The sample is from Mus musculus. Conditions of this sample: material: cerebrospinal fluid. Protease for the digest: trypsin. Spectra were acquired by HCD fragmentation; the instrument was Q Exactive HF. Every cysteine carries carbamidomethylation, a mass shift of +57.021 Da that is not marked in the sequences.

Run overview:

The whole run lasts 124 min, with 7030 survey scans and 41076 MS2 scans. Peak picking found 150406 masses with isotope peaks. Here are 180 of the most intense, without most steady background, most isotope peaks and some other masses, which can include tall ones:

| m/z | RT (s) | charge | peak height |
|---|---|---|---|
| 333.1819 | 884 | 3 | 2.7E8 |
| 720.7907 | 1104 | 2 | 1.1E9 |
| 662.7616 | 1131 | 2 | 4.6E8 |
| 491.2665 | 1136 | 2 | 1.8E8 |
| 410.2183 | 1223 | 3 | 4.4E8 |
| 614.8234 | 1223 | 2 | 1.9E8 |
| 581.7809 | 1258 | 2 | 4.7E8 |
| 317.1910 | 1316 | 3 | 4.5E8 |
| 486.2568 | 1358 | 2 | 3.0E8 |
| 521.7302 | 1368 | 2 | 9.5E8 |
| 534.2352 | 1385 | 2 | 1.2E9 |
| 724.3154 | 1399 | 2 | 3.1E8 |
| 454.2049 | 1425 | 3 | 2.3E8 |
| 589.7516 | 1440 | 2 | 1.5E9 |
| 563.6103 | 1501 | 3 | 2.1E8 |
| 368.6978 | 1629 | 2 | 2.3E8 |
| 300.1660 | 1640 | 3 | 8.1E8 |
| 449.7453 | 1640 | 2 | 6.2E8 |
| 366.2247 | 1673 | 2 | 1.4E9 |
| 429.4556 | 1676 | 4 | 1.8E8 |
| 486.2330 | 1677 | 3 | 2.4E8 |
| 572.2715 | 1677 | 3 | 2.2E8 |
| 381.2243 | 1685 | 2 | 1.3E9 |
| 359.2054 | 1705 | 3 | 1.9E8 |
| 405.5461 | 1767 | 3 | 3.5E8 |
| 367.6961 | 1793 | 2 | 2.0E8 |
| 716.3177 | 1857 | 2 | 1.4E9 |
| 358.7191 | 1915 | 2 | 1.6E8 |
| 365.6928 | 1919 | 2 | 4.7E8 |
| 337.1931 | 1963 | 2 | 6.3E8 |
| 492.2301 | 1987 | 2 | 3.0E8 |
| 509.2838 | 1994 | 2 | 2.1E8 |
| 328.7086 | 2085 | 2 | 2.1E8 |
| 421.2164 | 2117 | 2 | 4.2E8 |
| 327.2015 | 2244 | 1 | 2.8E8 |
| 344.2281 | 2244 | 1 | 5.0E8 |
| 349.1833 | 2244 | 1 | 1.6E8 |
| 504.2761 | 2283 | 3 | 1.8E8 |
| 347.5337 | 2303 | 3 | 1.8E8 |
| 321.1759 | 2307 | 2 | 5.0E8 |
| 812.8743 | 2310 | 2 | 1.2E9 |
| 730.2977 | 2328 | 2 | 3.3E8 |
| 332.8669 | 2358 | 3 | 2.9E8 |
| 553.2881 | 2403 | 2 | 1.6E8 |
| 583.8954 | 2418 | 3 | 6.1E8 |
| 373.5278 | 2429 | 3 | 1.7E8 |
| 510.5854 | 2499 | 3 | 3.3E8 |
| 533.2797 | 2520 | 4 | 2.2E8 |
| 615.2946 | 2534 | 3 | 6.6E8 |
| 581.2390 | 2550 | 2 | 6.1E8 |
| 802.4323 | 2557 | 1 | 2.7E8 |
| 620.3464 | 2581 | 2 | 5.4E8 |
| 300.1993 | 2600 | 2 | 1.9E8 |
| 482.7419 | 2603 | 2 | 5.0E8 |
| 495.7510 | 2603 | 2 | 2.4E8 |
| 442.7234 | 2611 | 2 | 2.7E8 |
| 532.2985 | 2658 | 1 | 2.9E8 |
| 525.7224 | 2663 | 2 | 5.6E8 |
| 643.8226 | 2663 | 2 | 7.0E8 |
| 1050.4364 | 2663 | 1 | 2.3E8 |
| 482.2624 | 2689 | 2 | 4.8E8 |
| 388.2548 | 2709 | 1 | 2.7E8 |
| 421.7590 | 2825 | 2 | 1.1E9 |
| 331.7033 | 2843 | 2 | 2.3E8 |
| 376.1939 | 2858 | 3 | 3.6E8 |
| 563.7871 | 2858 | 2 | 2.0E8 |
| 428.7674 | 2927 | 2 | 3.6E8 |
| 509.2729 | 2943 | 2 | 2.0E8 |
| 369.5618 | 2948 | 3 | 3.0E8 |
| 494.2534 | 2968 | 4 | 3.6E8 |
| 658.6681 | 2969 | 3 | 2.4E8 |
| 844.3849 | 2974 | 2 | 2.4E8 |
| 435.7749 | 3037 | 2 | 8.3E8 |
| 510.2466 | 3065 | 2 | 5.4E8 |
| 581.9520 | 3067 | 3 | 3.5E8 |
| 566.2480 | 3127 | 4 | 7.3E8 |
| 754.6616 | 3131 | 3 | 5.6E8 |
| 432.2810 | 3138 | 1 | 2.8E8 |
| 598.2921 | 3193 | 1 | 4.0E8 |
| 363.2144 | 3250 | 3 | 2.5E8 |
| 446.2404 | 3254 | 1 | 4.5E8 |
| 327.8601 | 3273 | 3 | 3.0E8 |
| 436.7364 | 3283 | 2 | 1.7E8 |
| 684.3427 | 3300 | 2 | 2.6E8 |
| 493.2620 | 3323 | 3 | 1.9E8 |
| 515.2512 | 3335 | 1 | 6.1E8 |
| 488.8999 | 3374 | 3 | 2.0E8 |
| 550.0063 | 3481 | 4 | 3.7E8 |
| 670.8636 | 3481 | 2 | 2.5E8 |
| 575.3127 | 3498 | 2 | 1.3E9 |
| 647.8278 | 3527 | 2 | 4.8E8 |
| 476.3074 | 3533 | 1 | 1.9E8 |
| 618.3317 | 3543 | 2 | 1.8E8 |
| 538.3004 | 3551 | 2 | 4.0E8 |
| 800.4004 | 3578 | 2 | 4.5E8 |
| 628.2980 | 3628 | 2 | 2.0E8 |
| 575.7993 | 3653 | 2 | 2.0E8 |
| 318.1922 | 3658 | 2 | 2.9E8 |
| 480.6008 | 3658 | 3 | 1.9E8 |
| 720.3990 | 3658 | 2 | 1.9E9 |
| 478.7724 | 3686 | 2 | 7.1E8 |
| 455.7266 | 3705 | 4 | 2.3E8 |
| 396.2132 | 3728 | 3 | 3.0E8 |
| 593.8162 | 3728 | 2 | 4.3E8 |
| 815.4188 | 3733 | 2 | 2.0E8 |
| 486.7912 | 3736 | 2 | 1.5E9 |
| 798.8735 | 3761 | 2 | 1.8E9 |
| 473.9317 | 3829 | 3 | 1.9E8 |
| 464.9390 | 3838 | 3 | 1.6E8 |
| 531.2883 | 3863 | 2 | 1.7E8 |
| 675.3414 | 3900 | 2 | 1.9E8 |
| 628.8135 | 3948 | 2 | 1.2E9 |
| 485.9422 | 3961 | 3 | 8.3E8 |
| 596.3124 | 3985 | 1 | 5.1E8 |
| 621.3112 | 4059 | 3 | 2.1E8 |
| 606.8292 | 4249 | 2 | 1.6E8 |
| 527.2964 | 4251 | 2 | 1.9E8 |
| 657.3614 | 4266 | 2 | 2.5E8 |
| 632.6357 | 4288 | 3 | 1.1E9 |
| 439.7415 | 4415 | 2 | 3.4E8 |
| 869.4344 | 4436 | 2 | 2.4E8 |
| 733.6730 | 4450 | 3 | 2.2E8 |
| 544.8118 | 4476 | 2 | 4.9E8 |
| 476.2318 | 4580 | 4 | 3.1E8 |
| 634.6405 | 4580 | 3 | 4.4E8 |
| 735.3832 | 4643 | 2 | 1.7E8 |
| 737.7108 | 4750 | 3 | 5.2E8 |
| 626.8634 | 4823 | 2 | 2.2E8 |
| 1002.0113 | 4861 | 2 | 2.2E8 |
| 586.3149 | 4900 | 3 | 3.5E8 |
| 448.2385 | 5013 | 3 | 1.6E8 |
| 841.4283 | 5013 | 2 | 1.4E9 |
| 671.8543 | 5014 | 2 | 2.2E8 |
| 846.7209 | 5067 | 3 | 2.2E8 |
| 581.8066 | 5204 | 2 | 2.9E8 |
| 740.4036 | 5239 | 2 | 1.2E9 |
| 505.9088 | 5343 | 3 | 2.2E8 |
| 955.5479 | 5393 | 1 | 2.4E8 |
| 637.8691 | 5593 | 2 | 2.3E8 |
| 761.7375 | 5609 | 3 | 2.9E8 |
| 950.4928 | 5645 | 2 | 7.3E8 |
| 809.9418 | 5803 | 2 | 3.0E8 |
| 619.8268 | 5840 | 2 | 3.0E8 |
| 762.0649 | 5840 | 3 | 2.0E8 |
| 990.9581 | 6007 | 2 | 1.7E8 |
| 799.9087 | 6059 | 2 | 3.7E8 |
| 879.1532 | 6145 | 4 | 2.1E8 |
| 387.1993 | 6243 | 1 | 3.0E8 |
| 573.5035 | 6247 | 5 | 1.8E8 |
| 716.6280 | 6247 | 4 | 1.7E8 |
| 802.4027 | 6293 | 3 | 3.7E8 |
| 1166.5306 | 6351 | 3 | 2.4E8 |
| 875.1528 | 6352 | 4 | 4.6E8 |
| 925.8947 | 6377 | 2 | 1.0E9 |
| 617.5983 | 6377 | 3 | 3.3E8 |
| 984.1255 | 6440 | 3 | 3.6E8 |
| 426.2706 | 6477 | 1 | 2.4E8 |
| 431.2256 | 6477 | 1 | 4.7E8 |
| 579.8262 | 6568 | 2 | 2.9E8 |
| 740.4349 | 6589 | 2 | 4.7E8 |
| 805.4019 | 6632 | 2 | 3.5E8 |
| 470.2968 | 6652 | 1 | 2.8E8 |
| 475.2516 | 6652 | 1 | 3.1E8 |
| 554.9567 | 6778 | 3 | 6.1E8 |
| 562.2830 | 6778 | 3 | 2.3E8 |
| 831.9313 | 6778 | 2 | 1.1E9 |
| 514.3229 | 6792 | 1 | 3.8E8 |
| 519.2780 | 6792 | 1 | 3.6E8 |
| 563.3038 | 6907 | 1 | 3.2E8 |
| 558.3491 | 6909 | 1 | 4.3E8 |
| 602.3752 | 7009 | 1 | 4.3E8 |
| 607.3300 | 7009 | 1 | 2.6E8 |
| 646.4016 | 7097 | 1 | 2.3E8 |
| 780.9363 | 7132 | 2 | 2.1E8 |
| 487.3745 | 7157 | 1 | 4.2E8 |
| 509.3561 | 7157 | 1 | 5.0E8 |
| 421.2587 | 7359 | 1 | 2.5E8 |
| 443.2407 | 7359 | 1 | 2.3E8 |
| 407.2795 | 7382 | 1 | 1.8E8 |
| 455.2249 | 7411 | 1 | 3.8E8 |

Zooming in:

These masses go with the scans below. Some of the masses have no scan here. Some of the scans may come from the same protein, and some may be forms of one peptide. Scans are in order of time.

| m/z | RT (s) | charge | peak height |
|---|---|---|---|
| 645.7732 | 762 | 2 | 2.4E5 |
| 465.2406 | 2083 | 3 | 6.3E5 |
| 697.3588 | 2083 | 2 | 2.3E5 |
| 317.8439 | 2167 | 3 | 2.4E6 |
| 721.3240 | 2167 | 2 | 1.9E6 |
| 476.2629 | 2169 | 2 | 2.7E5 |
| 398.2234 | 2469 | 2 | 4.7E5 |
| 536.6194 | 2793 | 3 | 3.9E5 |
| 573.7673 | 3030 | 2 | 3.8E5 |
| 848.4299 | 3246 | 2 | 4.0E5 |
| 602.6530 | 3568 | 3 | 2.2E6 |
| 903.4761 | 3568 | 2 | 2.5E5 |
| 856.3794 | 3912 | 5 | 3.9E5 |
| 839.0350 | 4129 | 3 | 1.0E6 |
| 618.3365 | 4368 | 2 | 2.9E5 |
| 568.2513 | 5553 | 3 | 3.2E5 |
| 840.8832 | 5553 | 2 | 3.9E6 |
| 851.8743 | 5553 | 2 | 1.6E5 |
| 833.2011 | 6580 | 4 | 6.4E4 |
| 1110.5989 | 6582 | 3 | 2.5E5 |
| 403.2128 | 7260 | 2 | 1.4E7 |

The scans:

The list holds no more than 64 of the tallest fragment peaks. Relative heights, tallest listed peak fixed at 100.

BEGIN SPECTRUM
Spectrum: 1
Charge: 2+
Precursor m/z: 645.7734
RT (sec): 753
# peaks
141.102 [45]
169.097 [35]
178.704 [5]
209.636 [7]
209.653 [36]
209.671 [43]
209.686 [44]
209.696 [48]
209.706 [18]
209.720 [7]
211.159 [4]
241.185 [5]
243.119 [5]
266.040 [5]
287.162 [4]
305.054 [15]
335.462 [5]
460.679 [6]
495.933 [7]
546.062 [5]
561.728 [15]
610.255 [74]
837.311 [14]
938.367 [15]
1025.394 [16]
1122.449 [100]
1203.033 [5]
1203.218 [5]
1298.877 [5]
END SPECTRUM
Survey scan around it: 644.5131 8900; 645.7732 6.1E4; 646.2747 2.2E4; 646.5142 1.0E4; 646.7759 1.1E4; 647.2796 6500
Likeliest peptide: APPSTGGCDESGR
Probability: 90%
From: Tumor necrosis factor receptor superfamily member 19L (Relt, Q8BX43)
Fragment annotation:
141.102 a(2)
169.097 b(2)
460.679 y(9)-18^2
561.728 y(11)^2
610.255 y(12)^2
837.311 y(8)
938.367 y(9)
1025.394 y(10)
1122.449 y(11)

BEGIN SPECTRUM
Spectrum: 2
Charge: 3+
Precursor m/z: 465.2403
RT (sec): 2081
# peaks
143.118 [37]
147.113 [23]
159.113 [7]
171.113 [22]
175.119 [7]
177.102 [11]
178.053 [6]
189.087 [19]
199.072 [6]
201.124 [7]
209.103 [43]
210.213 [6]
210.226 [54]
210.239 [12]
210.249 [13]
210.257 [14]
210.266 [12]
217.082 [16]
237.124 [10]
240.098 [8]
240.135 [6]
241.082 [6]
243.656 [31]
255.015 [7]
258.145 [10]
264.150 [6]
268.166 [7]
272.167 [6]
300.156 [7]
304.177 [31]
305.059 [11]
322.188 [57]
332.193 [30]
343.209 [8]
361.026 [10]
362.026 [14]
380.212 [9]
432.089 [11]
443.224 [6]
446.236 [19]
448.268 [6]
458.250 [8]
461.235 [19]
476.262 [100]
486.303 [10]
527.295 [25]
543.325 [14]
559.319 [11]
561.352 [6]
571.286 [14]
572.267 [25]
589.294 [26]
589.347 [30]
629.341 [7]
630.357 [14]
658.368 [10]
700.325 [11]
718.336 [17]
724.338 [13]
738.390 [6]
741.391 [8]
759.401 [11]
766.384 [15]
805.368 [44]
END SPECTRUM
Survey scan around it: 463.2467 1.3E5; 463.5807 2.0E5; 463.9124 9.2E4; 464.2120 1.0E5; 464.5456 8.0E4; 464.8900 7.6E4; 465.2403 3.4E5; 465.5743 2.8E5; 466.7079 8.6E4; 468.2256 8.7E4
Likeliest peptide: HALPGLSEQEGQK
Probability: 99%
From: Glypican-1 (Gpc1, Q9QZF2)
Fragment annotation:
143.118 internal GL-28
147.113 y(1)
171.113 internal GL
189.087 internal SE-28
199.072 internal SE-18
201.124 internal LS
209.103 b(2)
217.082 internal SE
258.145 y(2)-17
268.166 internal LPG
304.177 b(3)-18
322.188 b(3)
332.193 y(3)
443.224 y(4)-18
448.268 a(5)
458.250 b(5)-18
461.235 y(4)
476.262 b(5)
561.352 a(6)
571.286 y(5)-18
572.267 y(5)-17
589.294 y(5)
589.347 b(6)
658.368 b(7)-18
700.325 y(6)-18
718.336 y(6)
805.368 y(7)

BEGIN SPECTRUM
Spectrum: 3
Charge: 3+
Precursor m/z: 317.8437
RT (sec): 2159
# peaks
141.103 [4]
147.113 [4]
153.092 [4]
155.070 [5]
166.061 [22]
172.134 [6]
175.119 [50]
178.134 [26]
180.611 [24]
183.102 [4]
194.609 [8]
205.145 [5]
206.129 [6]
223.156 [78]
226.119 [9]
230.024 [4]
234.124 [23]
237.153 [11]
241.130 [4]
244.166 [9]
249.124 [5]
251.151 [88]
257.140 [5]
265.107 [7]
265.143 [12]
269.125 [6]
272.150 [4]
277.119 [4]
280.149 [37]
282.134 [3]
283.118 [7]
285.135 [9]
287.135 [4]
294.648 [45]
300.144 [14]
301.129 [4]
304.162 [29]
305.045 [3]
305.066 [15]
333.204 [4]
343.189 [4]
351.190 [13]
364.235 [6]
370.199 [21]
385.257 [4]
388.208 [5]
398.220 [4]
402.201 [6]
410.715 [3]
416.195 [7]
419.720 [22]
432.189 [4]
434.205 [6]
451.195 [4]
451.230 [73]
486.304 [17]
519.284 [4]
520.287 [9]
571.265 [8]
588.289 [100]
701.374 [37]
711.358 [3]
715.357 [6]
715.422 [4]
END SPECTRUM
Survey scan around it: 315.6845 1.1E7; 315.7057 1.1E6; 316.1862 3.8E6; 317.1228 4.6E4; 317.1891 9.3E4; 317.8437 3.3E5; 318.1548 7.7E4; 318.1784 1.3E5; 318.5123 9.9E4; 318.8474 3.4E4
Likeliest peptide: LHLHFER
Probability: 99%
From: Seizure 6-like protein 2 (Sez6l2, Q4V9Z5)
Fragment annotation:
175.119 y(1)
223.156 a(2)
226.119 y(3)^2
249.124 internal FE-28
251.151 b(2)
257.140 internal HF-28
277.119 internal FE
280.149 y(6)^3
285.135 internal HF
287.135 y(2)-17
294.648 y(4)^2
304.162 y(2)
351.190 y(5)^2
364.235 b(3)
388.208 internal HLH
398.220 internal LHF
410.715 y(6)-18^2
419.720 y(6)^2
434.205 y(3)-17
451.230 y(3)
571.265 y(4)-17
588.289 y(4)
701.374 y(5)

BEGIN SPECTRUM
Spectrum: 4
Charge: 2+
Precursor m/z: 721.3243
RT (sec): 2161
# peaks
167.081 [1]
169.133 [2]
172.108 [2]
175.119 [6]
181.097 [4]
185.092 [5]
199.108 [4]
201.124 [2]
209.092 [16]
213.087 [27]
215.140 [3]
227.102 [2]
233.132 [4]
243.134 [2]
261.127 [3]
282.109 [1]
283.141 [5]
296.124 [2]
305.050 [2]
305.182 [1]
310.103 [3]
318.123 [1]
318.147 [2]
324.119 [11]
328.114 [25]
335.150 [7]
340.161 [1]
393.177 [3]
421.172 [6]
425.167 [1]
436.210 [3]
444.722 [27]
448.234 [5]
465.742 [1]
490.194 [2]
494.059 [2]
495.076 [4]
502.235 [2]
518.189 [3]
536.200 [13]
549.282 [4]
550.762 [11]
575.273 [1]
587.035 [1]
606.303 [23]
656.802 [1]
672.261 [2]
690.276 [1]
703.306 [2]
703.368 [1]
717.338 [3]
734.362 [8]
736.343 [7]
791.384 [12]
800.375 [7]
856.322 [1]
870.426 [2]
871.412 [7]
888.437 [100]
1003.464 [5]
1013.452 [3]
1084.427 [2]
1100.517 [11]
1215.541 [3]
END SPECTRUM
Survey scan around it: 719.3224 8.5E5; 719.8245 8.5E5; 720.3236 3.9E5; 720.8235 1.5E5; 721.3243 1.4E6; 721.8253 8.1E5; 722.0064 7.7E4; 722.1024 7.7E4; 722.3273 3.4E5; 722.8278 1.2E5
Likeliest peptide: EPDPDPGQGTLCR
Probability: 99%
From: Tumor necrosis factor receptor superfamily member 19L (Relt, Q8BX43)
Fragment annotation:
175.119 y(1)
185.092 internal PD-28
199.108 a(2)
209.092 b(2)-18
213.087 internal PD
215.140 internal TL
227.102 b(2)
283.141 internal PGQ
318.123 y(2)-17
324.119 b(3)-18
328.114 internal DPD
335.150 y(2)
340.161 internal PGQG
421.172 b(4)-18
425.167 internal PDPD
436.210 y(8)-17^2
444.722 y(8)^2
448.234 y(3)
502.235 y(9)^2
536.200 b(5)-18
549.282 y(4)
550.762 y(10)^2
606.303 y(5)
656.802 y(12)^2
690.276 b(7)-18
717.338 y(6)-17
734.362 y(6)
791.384 y(7)
870.426 y(8)-18
871.412 y(8)-17
888.437 y(8)
1003.464 y(9)
1100.517 y(10)
1215.541 y(11)

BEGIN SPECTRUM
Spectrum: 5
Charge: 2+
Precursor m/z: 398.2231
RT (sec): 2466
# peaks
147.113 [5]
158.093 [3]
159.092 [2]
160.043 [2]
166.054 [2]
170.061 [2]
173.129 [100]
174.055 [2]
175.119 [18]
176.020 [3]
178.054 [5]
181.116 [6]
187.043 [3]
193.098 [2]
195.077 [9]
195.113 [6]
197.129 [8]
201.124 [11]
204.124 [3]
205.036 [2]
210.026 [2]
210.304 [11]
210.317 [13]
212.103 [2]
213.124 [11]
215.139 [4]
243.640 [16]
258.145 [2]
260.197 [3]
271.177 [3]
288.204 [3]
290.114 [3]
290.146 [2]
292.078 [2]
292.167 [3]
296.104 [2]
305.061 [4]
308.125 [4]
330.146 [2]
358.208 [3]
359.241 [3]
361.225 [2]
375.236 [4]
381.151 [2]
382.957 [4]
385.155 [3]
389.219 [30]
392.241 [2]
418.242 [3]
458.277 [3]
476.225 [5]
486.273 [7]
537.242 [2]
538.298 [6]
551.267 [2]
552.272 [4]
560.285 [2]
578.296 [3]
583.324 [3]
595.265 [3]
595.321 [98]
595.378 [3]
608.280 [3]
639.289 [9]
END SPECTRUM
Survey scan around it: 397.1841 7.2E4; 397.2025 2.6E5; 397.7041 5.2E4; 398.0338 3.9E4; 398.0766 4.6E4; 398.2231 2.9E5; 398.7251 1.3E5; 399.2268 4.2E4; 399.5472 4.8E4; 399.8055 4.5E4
Likeliest peptide: SIGYSIR
Probability: 90%
From: Cadherin-5 (Cdh5, P55284)
Fragment annotation:
158.093 y(1)-17
173.129 a(2)
175.119 y(1)
201.124 b(2)
258.145 b(3)
271.177 y(2)-17
288.204 y(2)
290.114 internal GYS-18
308.125 internal GYS
358.208 y(3)-17
375.236 y(3)
389.219 p-18^2
538.298 y(4)
578.296 y(5)-17
595.321 y(5)

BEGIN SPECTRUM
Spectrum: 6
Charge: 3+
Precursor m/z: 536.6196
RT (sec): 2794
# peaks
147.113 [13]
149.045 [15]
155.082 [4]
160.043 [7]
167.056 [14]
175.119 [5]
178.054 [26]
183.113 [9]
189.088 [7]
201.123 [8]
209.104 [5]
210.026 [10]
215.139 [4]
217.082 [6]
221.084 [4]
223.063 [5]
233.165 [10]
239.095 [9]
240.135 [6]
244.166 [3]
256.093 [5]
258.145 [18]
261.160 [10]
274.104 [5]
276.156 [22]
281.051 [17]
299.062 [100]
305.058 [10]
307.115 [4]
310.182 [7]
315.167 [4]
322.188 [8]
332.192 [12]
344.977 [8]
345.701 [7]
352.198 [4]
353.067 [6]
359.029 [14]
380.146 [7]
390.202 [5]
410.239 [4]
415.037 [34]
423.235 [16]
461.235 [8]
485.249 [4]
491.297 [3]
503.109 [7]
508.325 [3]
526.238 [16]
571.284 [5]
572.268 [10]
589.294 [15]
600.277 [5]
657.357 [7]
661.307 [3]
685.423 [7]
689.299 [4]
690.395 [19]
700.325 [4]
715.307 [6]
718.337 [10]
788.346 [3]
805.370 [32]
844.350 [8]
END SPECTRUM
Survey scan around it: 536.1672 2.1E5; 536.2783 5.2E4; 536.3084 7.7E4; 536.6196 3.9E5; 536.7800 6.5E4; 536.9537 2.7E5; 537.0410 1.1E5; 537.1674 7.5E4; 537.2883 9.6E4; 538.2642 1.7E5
Relative to scan 2, this peptide measures about 214.14 Da heavier. Shared peaks include that scan's y(1), y(3), y(4), y(5), y(6) and y(7). Moved by the same mass: scan 2's b(2) to 423.235 (b(4) here), b(5) to 690.395 (b(7) here).
Likeliest peptide: LTHALPGLSEQEGQK
Probability: 99%
From: Glypican-1 (Gpc1, Q9QZF2)
Fragment annotation:
147.113 y(1)
215.139 b(2)
258.145 y(2)-17
315.167 y(3)-17
322.188 internal HAL
332.192 y(3)
345.701 b(7)^2
352.198 b(3)
423.235 b(4)
461.235 y(4)
571.284 y(5)-18
572.268 y(5)-17
589.294 y(5)
690.395 b(7)
700.325 y(6)-18
718.337 y(6)
788.346 y(7)-17
805.370 y(7)

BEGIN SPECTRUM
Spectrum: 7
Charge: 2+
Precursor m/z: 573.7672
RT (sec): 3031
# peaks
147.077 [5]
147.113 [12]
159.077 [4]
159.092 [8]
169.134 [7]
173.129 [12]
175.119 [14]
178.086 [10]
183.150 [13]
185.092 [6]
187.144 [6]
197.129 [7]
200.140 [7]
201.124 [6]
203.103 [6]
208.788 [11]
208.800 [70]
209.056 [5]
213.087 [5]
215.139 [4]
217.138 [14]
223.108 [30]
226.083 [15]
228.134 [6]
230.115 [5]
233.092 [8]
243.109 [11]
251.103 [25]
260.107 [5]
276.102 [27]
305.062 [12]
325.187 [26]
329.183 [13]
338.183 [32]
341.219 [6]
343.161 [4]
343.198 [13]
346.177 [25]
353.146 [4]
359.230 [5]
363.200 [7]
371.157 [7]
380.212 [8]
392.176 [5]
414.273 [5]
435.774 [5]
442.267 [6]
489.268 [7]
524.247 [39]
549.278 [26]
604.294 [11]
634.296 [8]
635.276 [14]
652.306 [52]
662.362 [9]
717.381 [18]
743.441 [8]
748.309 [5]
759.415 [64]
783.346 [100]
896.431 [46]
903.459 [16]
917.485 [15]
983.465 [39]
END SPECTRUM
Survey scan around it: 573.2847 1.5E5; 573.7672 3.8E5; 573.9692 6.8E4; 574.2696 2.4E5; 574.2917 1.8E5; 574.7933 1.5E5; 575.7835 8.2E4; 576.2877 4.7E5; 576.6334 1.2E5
Likeliest peptide: YSIMQGEYR
Probability: 99%
From: Cadherin-5 (Cdh5, P55284)
Fragment annotation:
173.129 internal SI-28
175.119 y(1)
201.124 internal SI
223.108 a(2)
233.092 b(2)-18
251.103 b(2)
260.107 internal MQ
338.183 y(2)
346.177 b(3)-18
392.176 y(6)^2
524.247 y(4)
634.296 y(5)-18
635.276 y(5)-17
652.306 y(5)
783.346 y(6)
896.431 y(7)
983.465 y(8)
Apparently also in the isolation window: ETGTPIWTSR, 2+, precursor 574.29. Ions: y(3) 363.200, y(4) 549.278, y(5) 662.362, y(6) 759.415, y(8) 917.485

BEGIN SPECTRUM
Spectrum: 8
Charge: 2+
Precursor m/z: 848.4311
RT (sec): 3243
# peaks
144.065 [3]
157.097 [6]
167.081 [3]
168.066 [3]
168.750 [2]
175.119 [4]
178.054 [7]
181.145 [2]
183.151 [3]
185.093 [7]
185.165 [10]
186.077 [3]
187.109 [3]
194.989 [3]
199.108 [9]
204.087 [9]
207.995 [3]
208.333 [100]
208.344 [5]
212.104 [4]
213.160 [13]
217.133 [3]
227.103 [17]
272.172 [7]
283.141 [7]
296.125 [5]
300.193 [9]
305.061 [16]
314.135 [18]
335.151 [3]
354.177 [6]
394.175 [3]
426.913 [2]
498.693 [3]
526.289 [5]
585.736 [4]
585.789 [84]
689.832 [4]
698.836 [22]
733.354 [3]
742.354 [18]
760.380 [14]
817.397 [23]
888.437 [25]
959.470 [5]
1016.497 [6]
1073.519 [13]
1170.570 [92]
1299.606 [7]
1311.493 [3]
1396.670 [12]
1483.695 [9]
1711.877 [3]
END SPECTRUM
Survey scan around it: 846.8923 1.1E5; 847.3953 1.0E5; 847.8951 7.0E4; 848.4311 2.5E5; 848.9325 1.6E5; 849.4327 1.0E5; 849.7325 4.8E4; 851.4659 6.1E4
Likeliest peptide: IVSPEPGGAAGPNLTCR
Probability: 99%
From: Seizure 6-like protein 2 (Sez6l2, Q4V9Z5)
Fragment annotation:
157.097 internal SP-28
167.081 internal SP-18
175.119 y(1)
185.093 internal SP
185.165 a(2)
187.109 internal VS
199.108 internal PE-28
212.104 internal PN
213.160 b(2)
227.103 internal PE
283.141 internal PGGA
296.125 internal SPE-18
300.193 b(3)
314.135 internal SPE
335.151 y(2)
354.177 internal PGGAA
526.289 b(5)
585.789 y(12)^2
689.832 y(14)-18^2
698.836 y(14)^2
733.354 y(15)-18^2
742.354 y(15)^2
760.380 y(6)
817.397 y(7)
888.437 y(8)
959.470 y(9)
1016.497 y(10)
1073.519 y(11)
1170.570 y(12)
1299.606 y(13)
1396.670 y(14)
1483.695 y(15)

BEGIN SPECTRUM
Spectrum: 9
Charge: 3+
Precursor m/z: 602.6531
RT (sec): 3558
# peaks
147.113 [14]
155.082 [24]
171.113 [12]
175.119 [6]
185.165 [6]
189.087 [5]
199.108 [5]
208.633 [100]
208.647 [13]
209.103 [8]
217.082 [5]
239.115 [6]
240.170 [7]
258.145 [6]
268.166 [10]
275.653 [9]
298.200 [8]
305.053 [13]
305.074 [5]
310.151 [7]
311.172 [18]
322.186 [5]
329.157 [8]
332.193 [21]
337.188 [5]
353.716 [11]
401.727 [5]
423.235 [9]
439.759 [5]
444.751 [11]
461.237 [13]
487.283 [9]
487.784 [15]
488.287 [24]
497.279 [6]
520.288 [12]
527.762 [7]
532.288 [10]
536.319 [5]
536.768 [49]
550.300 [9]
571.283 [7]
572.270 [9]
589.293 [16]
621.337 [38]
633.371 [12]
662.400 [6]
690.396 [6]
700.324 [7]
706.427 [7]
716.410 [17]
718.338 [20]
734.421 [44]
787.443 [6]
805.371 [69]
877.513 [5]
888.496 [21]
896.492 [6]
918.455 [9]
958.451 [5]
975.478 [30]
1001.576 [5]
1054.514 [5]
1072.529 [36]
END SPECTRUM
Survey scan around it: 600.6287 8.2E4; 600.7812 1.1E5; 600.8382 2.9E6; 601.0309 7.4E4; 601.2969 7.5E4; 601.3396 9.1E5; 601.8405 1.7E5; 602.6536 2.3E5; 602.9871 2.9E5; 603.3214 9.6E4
Relative to scan 6, this peptide measures about 198.10 Da heavier. The peaks in common include scan 6's y(1), y(3), y(4), y(5), y(6) and y(7). Shifted by that mass, divided by the ion's charge: scan 6's b(3) to 550.300 (b(5) here), b(4) to 621.337 (b(6) here), b(7) to 888.496 (b(9) here), b(7)^2 to 444.751 (b(9)^2 here).
Likeliest peptide: TPLTHALPGLSEQEGQK
Probability: 99%
From: Glypican-1 (Gpc1, Q9QZF2)
Fragment annotation:
147.113 y(1)
155.082 internal PG
171.113 a(2)
189.087 internal SE-28
199.108 b(2)
209.103 internal HA
217.082 internal SE
239.115 internal TH
258.145 y(2)-17
268.166 internal LPG
275.653 b(5)^2
310.151 internal THA
311.172 b(6)^2
322.186 internal HAL
332.193 y(3)
423.235 internal LTHA
444.751 b(9)^2
461.237 y(4)
520.288 internal PLTHA
527.762 y(10)-18^2
532.288 b(5)-18
536.768 y(10)^2
550.300 b(5)
571.283 y(5)-18
572.270 y(5)-17
589.293 y(5)
621.337 b(6)
633.371 internal PLTHAL
700.324 y(6)-18
706.427 a(7)
716.410 b(7)-18
718.338 y(6)
734.421 b(7)
805.371 y(7)
888.496 b(9)
918.455 y(8)
958.451 y(9)-17
975.478 y(9)
1001.576 b(10)
1054.514 y(10)-18
1072.529 y(10)

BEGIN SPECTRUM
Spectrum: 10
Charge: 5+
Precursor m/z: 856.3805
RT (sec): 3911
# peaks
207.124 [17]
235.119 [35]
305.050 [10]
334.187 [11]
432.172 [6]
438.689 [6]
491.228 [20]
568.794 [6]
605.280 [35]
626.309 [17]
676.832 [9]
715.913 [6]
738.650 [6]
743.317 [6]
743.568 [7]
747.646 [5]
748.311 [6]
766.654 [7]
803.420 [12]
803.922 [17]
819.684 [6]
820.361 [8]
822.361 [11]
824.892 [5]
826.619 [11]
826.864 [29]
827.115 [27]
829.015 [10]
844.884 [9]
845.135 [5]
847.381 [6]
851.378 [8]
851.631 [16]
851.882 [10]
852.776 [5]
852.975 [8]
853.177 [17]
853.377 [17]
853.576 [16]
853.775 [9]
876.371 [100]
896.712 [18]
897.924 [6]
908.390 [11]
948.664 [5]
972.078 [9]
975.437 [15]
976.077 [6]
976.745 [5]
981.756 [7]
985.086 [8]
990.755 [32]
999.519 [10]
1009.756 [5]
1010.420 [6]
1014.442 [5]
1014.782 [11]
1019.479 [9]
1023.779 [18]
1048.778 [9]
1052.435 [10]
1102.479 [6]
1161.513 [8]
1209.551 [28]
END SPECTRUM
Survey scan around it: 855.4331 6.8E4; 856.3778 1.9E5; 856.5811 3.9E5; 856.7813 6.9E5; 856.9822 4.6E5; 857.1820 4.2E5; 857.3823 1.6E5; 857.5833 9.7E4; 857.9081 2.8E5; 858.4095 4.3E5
Likeliest peptide: RLEAQAGTATHDTMCGDCQHGWFGPQGVPHVPCQPCSK
Probability: 90%
From: Tumor necrosis factor receptor superfamily member 19L (Relt, Q8BX43)
Fragment annotation:
207.124 internal PH-28
235.119 internal PH
334.187 internal VPH
438.689 y(7)^2
491.228 y(4)
568.794 b(11)^2
605.280 y(10)^2
626.309 b(12)^2
676.832 b(13)^2
747.646 b(20)^3
766.654 b(21)^3
822.361 b(15)^2
852.776 p-18^5
852.975 p-17^5
853.177 p-17^5 isotope
853.377 p-17^5 2nd isotope
853.576 p-17^5 3rd isotope
876.371 y(7)
896.712 b(24)^3
897.924 y(16)^2
908.390 b(17)^2
975.437 y(8)
976.077 y(25)^3
990.755 b(27)^3
999.519 b(10)
1009.756 y(26)^3
1019.479 y(18)^2
1023.779 b(28)^3
1052.435 b(19)^2
1209.551 y(10)

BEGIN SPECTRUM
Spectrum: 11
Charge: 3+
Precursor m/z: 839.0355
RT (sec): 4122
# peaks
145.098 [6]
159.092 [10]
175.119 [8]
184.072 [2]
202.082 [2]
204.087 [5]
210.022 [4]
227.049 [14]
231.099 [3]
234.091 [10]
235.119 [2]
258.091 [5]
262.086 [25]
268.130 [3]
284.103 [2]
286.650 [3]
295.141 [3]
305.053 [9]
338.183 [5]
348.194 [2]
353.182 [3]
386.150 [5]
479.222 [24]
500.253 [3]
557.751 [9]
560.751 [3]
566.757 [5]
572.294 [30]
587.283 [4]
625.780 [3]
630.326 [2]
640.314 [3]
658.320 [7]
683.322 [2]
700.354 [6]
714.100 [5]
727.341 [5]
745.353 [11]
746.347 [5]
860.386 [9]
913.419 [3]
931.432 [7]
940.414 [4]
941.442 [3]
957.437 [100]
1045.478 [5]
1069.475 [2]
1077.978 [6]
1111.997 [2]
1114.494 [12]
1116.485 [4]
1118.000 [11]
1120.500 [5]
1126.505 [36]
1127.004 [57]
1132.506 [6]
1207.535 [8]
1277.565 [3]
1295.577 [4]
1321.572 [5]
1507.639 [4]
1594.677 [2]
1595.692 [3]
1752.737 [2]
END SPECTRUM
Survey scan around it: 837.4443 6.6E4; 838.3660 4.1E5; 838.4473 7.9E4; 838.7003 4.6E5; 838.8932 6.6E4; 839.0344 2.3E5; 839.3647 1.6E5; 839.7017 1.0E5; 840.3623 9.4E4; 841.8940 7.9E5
Likeliest peptide: TCPPGTFSASWNSYPCQPHYR isolated at M+2
Probability: 99%
From: Tumor necrosis factor receptor superfamily member 19L (Relt, Q8BX43)
Fragment annotation:
159.092 imm. W
175.119 y(1)
184.072 internal NS-18
202.082 internal NS
234.091 a(2)
235.119 internal PH
258.091 internal CP
262.086 b(2)
286.650 y(4)^2
338.183 y(2)
353.182 internal PPGT
386.150 internal PCQ
479.222 y(7)^2
500.253 internal PPGTF
560.751 y(8)^2
572.294 y(4)
587.283 internal PPGTFS
683.322 y(5)-17
700.354 y(5)
860.386 y(6)
940.414 y(7)-17
957.437 y(7)
1069.475 y(18)-17^2
1077.978 y(18)^2
1118.000 y(19)-17^2
1120.500 y(8)
1126.505 y(19)^2
1127.004 y(19)^2 isotope
1207.535 y(9)
1321.572 y(10)
1594.677 y(12)
1595.692 y(12) isotope

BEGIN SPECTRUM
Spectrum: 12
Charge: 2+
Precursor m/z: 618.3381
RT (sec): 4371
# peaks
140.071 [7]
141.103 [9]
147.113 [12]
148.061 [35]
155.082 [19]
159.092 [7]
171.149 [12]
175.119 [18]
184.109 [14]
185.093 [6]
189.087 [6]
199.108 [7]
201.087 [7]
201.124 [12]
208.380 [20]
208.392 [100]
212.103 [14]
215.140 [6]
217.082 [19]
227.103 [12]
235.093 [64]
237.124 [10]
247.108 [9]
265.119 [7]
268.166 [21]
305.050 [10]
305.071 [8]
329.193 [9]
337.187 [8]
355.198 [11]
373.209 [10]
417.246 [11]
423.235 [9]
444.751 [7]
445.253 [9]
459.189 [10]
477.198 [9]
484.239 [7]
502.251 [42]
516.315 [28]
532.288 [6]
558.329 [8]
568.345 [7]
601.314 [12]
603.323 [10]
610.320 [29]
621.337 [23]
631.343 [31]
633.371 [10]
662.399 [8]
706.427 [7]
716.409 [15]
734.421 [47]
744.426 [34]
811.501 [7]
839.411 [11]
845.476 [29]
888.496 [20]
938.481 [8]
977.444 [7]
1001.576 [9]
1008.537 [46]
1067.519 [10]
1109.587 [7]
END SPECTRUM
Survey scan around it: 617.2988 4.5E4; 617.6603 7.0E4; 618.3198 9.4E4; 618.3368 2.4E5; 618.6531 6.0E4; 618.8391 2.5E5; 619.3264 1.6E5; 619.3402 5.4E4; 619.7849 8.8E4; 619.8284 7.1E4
Relative to scan 9, the neutral mass is about 570.28 Da lighter. Shared peaks include scan 9's b(2), b(6), b(7), b(9), b(9)^2 and b(10). Moved by the same mass: scan 9's y(6) to 148.061 (y(1) here), y(7) to 235.093 (y(2) here), y(10) to 502.251 (y(5) here).
Likeliest peptide: TPLTHALPGLSE
Probability: 99%
From: Glypican-1 (Gpc1, Q9QZF2)
Fragment annotation:
148.061 y(1)
199.108 b(2)
217.082 y(2)-18
235.093 y(2)
268.166 internal LPG
355.198 internal PGLS
423.235 internal LTHA
444.751 b(9)^2
484.239 y(5)-18
502.251 y(5)
532.288 b(5)-18
603.323 b(6)-18
621.337 b(6)
633.371 internal PLTHAL
706.427 a(7)
716.409 b(7)-18
734.421 b(7)
888.496 b(9)
1001.576 b(10)

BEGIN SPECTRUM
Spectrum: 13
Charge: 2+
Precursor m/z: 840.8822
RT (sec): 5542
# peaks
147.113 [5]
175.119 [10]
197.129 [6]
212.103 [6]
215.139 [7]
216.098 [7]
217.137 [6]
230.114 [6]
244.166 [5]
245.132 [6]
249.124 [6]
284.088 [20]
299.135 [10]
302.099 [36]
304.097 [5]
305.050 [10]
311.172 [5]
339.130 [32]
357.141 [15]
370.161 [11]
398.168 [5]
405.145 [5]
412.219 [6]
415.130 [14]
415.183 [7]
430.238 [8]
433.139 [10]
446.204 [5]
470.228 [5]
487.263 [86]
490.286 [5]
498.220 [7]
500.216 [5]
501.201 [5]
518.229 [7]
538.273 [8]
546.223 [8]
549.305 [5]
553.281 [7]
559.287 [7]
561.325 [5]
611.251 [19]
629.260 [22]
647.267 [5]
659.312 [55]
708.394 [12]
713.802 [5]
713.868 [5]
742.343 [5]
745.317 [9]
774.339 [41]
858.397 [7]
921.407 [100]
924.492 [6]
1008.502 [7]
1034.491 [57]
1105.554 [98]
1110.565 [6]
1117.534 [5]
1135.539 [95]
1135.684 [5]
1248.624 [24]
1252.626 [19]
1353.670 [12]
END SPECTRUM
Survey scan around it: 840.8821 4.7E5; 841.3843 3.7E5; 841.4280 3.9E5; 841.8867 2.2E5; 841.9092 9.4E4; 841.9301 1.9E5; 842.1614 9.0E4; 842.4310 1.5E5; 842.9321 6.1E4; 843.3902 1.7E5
Likeliest peptide: EGDMLTLFDGDGPSAR
Probability: 99%
From: Seizure 6-like protein 2 (Sez6l2, Q4V9Z5)
Fragment annotation:
175.119 y(1)
197.129 internal LT-18
215.139 internal LT
217.137 internal ML-28
245.132 internal ML
284.088 b(3)-18
302.099 b(3)
304.097 internal GDM
357.141 internal DGPS
405.145 a(4)
415.130 b(4)-18
430.238 y(4)
433.139 b(4)
487.263 y(5)
518.229 a(5)
546.223 b(5)
629.260 b(6)-18
647.267 b(6)
659.312 y(7)
742.343 b(7)-18
774.339 y(8)
921.407 y(9)
1034.491 y(10)
1117.534 y(11)-18
1135.539 y(11)
1248.624 y(12)
Apparently also in the isolation window: LSQTFPNADFAEITK, 2+, precursor 841.43. Ions: y(1) 147.113, y(4) 490.286, y(5) 561.325, y(6) 708.394, y(9) 1008.502, y(10) 1105.554, y(11) 1252.626, y(12) 1353.670

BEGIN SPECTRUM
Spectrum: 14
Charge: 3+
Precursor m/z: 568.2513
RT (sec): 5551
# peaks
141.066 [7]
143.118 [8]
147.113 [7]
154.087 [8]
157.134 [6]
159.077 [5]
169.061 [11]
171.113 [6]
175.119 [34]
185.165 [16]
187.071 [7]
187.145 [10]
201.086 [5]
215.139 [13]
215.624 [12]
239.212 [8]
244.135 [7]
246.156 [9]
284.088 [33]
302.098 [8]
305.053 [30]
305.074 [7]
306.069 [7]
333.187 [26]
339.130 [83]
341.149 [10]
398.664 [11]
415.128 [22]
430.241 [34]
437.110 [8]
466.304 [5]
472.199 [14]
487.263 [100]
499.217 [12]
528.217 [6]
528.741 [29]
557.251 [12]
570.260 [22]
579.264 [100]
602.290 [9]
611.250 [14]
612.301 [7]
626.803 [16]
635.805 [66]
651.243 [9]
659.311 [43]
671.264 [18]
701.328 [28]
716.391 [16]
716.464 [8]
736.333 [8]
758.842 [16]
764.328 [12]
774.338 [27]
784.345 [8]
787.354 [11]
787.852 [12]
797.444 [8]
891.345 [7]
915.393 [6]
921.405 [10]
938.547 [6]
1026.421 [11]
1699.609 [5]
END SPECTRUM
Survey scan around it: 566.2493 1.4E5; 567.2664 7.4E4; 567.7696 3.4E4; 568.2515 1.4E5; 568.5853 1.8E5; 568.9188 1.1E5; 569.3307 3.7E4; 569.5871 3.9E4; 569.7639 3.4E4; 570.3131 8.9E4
Relative to scan 13, the neutral mass is about 21.98 Da heavier. The peaks in common include scan 13's b(3), y(1), y(4), y(5) and y(7).
Likeliest peptide: EGDMLTLFDGDGPSAR and a sodium ion in place of a proton (+21.982 Da), position not fixed by the fragments
Probability: 90%
From: Seizure 6-like protein 2 (Sez6l2, Q4V9Z5)
Fragment annotation:
159.077 a(2)
169.061 b(2)-18
175.119 y(1)
187.071 b(2)
187.145 internal LT-28
215.139 internal LT
215.624 y(4)^2
244.135 y(5)^2
246.156 y(2)
284.088 b(3)-18
302.098 b(3)
333.187 y(3)
398.664 y(8)^2
415.128 b(4)-18
430.241 y(4)
472.199 y(9)^2
487.263 y(5)
499.217 internal TLFD(+21.98)
528.217 b(5)-18
528.741 y(10)^2
570.260 y(11)-18^2
579.264 y(11)^2
602.290 y(6)
626.803 y(12)-18^2
635.805 y(12)^2
659.311 y(7)
701.328 y(13)^2
758.842 y(14)^2
787.354 y(15)^2
787.852 y(15)^2 isotope
1026.421 b(9)-18

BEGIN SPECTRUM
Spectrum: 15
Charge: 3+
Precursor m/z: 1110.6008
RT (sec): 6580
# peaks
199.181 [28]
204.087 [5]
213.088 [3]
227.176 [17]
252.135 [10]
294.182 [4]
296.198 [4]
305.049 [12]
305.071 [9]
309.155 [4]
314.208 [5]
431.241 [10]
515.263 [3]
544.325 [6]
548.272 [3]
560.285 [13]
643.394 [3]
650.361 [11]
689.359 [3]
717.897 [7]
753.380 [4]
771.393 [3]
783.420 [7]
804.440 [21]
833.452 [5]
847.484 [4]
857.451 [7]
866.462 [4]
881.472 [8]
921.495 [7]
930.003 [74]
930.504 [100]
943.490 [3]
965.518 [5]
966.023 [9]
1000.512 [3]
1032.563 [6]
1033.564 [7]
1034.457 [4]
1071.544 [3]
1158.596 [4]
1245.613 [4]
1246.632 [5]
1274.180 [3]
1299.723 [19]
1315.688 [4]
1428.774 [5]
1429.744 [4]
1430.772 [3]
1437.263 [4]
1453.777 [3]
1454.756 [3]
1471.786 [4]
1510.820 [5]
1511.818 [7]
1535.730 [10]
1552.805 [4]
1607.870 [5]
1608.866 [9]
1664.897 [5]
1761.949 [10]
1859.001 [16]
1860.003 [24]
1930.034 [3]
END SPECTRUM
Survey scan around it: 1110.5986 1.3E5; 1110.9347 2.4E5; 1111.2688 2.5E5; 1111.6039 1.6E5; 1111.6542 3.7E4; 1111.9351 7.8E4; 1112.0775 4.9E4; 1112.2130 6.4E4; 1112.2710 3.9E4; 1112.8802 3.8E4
Likeliest peptide: LLSSGPDLTLQFQAPPGPPNPGLGQGFVLHFK
Probability: 99%
From: Seizure 6-like protein 2 (Sez6l2, Q4V9Z5)
Fragment annotation:
199.181 a(2)
213.088 internal PD
227.176 b(2)
252.135 internal PPG
294.182 y(2)
296.198 b(3)-18
309.155 internal PPN
314.208 b(3)
431.241 y(3)
544.325 y(4)
560.285 internal PPGPPN
643.394 y(5)
650.361 y(12)^2
783.420 b(8)
804.440 y(15)^2
847.484 y(7)
866.462 b(9)-18
881.472 y(17)^2
921.495 y(18)-17^2
930.003 y(18)^2
930.504 y(18)^2 isotope
965.518 y(19)^2
966.023 y(19)^2 isotope
1032.563 y(9)
1033.564 y(9) isotope
1158.596 y(22)-17^2
1274.180 y(24)^2
1299.723 y(12)
1453.777 b(14)-18
1454.756 b(14)-17
1471.786 b(14)
1510.820 y(14)
1511.818 y(14) isotope
1607.870 y(15)
1608.866 y(15) isotope
1664.897 y(16)
1761.949 y(17)
1859.001 y(18)
1860.003 y(18) isotope
1930.034 y(19)

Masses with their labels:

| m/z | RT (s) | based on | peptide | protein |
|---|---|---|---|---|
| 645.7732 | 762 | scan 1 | APPSTGGCDESGR | Relt |
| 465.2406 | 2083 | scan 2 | HALPGLSEQEGQK | Gpc1 |
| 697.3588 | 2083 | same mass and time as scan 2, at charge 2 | HALPGLSEQEGQK | Gpc1 |
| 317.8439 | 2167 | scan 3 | LHLHFER | Sez6l2 |
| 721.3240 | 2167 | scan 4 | EPDPDPGQGTLCR | Relt |
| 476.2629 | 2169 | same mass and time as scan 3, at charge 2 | LHLHFER | Sez6l2 |
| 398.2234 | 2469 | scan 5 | SIGYSIR | Cdh5 |
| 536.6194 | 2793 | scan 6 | LTHALPGLSEQEGQK | Gpc1 |
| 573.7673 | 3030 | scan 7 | YSIMQGEYR | Cdh5 |
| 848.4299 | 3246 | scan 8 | IVSPEPGGAAGPNLTCR | Sez6l2 |
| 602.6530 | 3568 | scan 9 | TPLTHALPGLSEQEGQK | Gpc1 |
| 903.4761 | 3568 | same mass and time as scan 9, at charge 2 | TPLTHALPGLSEQEGQK | Gpc1 |
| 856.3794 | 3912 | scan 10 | RLEAQAGTATHDTMCGDCQHGWFGPQGVPHVPCQPCSK | Relt |
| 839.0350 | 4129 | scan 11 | TCPPGTFSASWNSYPCQPHYR isolated at M+2 | Relt |
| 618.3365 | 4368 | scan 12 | TPLTHALPGLSE | Gpc1 |
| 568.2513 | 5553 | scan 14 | EGDMLTLFDGDGPSAR + a sodium ion in place of a proton (+21.982 Da) (site open) | Sez6l2 |
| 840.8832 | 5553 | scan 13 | EGDMLTLFDGDGPSAR | Sez6l2 |
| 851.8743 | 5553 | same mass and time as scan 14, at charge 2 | EGDMLTLFDGDGPSAR plus a sodium ion in place of a proton (+21.982 Da), site not determined | Sez6l2 |
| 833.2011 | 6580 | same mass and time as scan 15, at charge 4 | LLSSGPDLTLQFQAPPGPPNPGLGQGFVLHFK | Sez6l2 |
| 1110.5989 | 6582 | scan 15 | LLSSGPDLTLQFQAPPGPPNPGLGQGFVLHFK | Sez6l2 |
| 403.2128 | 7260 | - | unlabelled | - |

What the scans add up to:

- Scans 1, 4, 10 and 11: 4 peptides of Tumor necrosis factor receptor superfamily member 19L (Relt, Q8BX43). These scans cover residues 44-77 and 83-133 of its 436 residues.
- Scans 2, 6, 9 and 12: 4 peptides of Glypican-1 (Gpc1, Q9QZF2). These scans cover residues 511-527 of its 557 residues.
- Scans 3, 8, 13, 14 and 15: 4 peptides of Seizure 6-like protein 2 (Sez6l2, Q4V9Z5). These scans cover residues 361-377, 388-394, 576-591 and 605-636 of its 910 residues.
- Scans 5 and 7: 2 peptides of Cadherin-5 (Cdh5, P55284). These scans cover residues 293-301 and 403-409 of its 784 residues.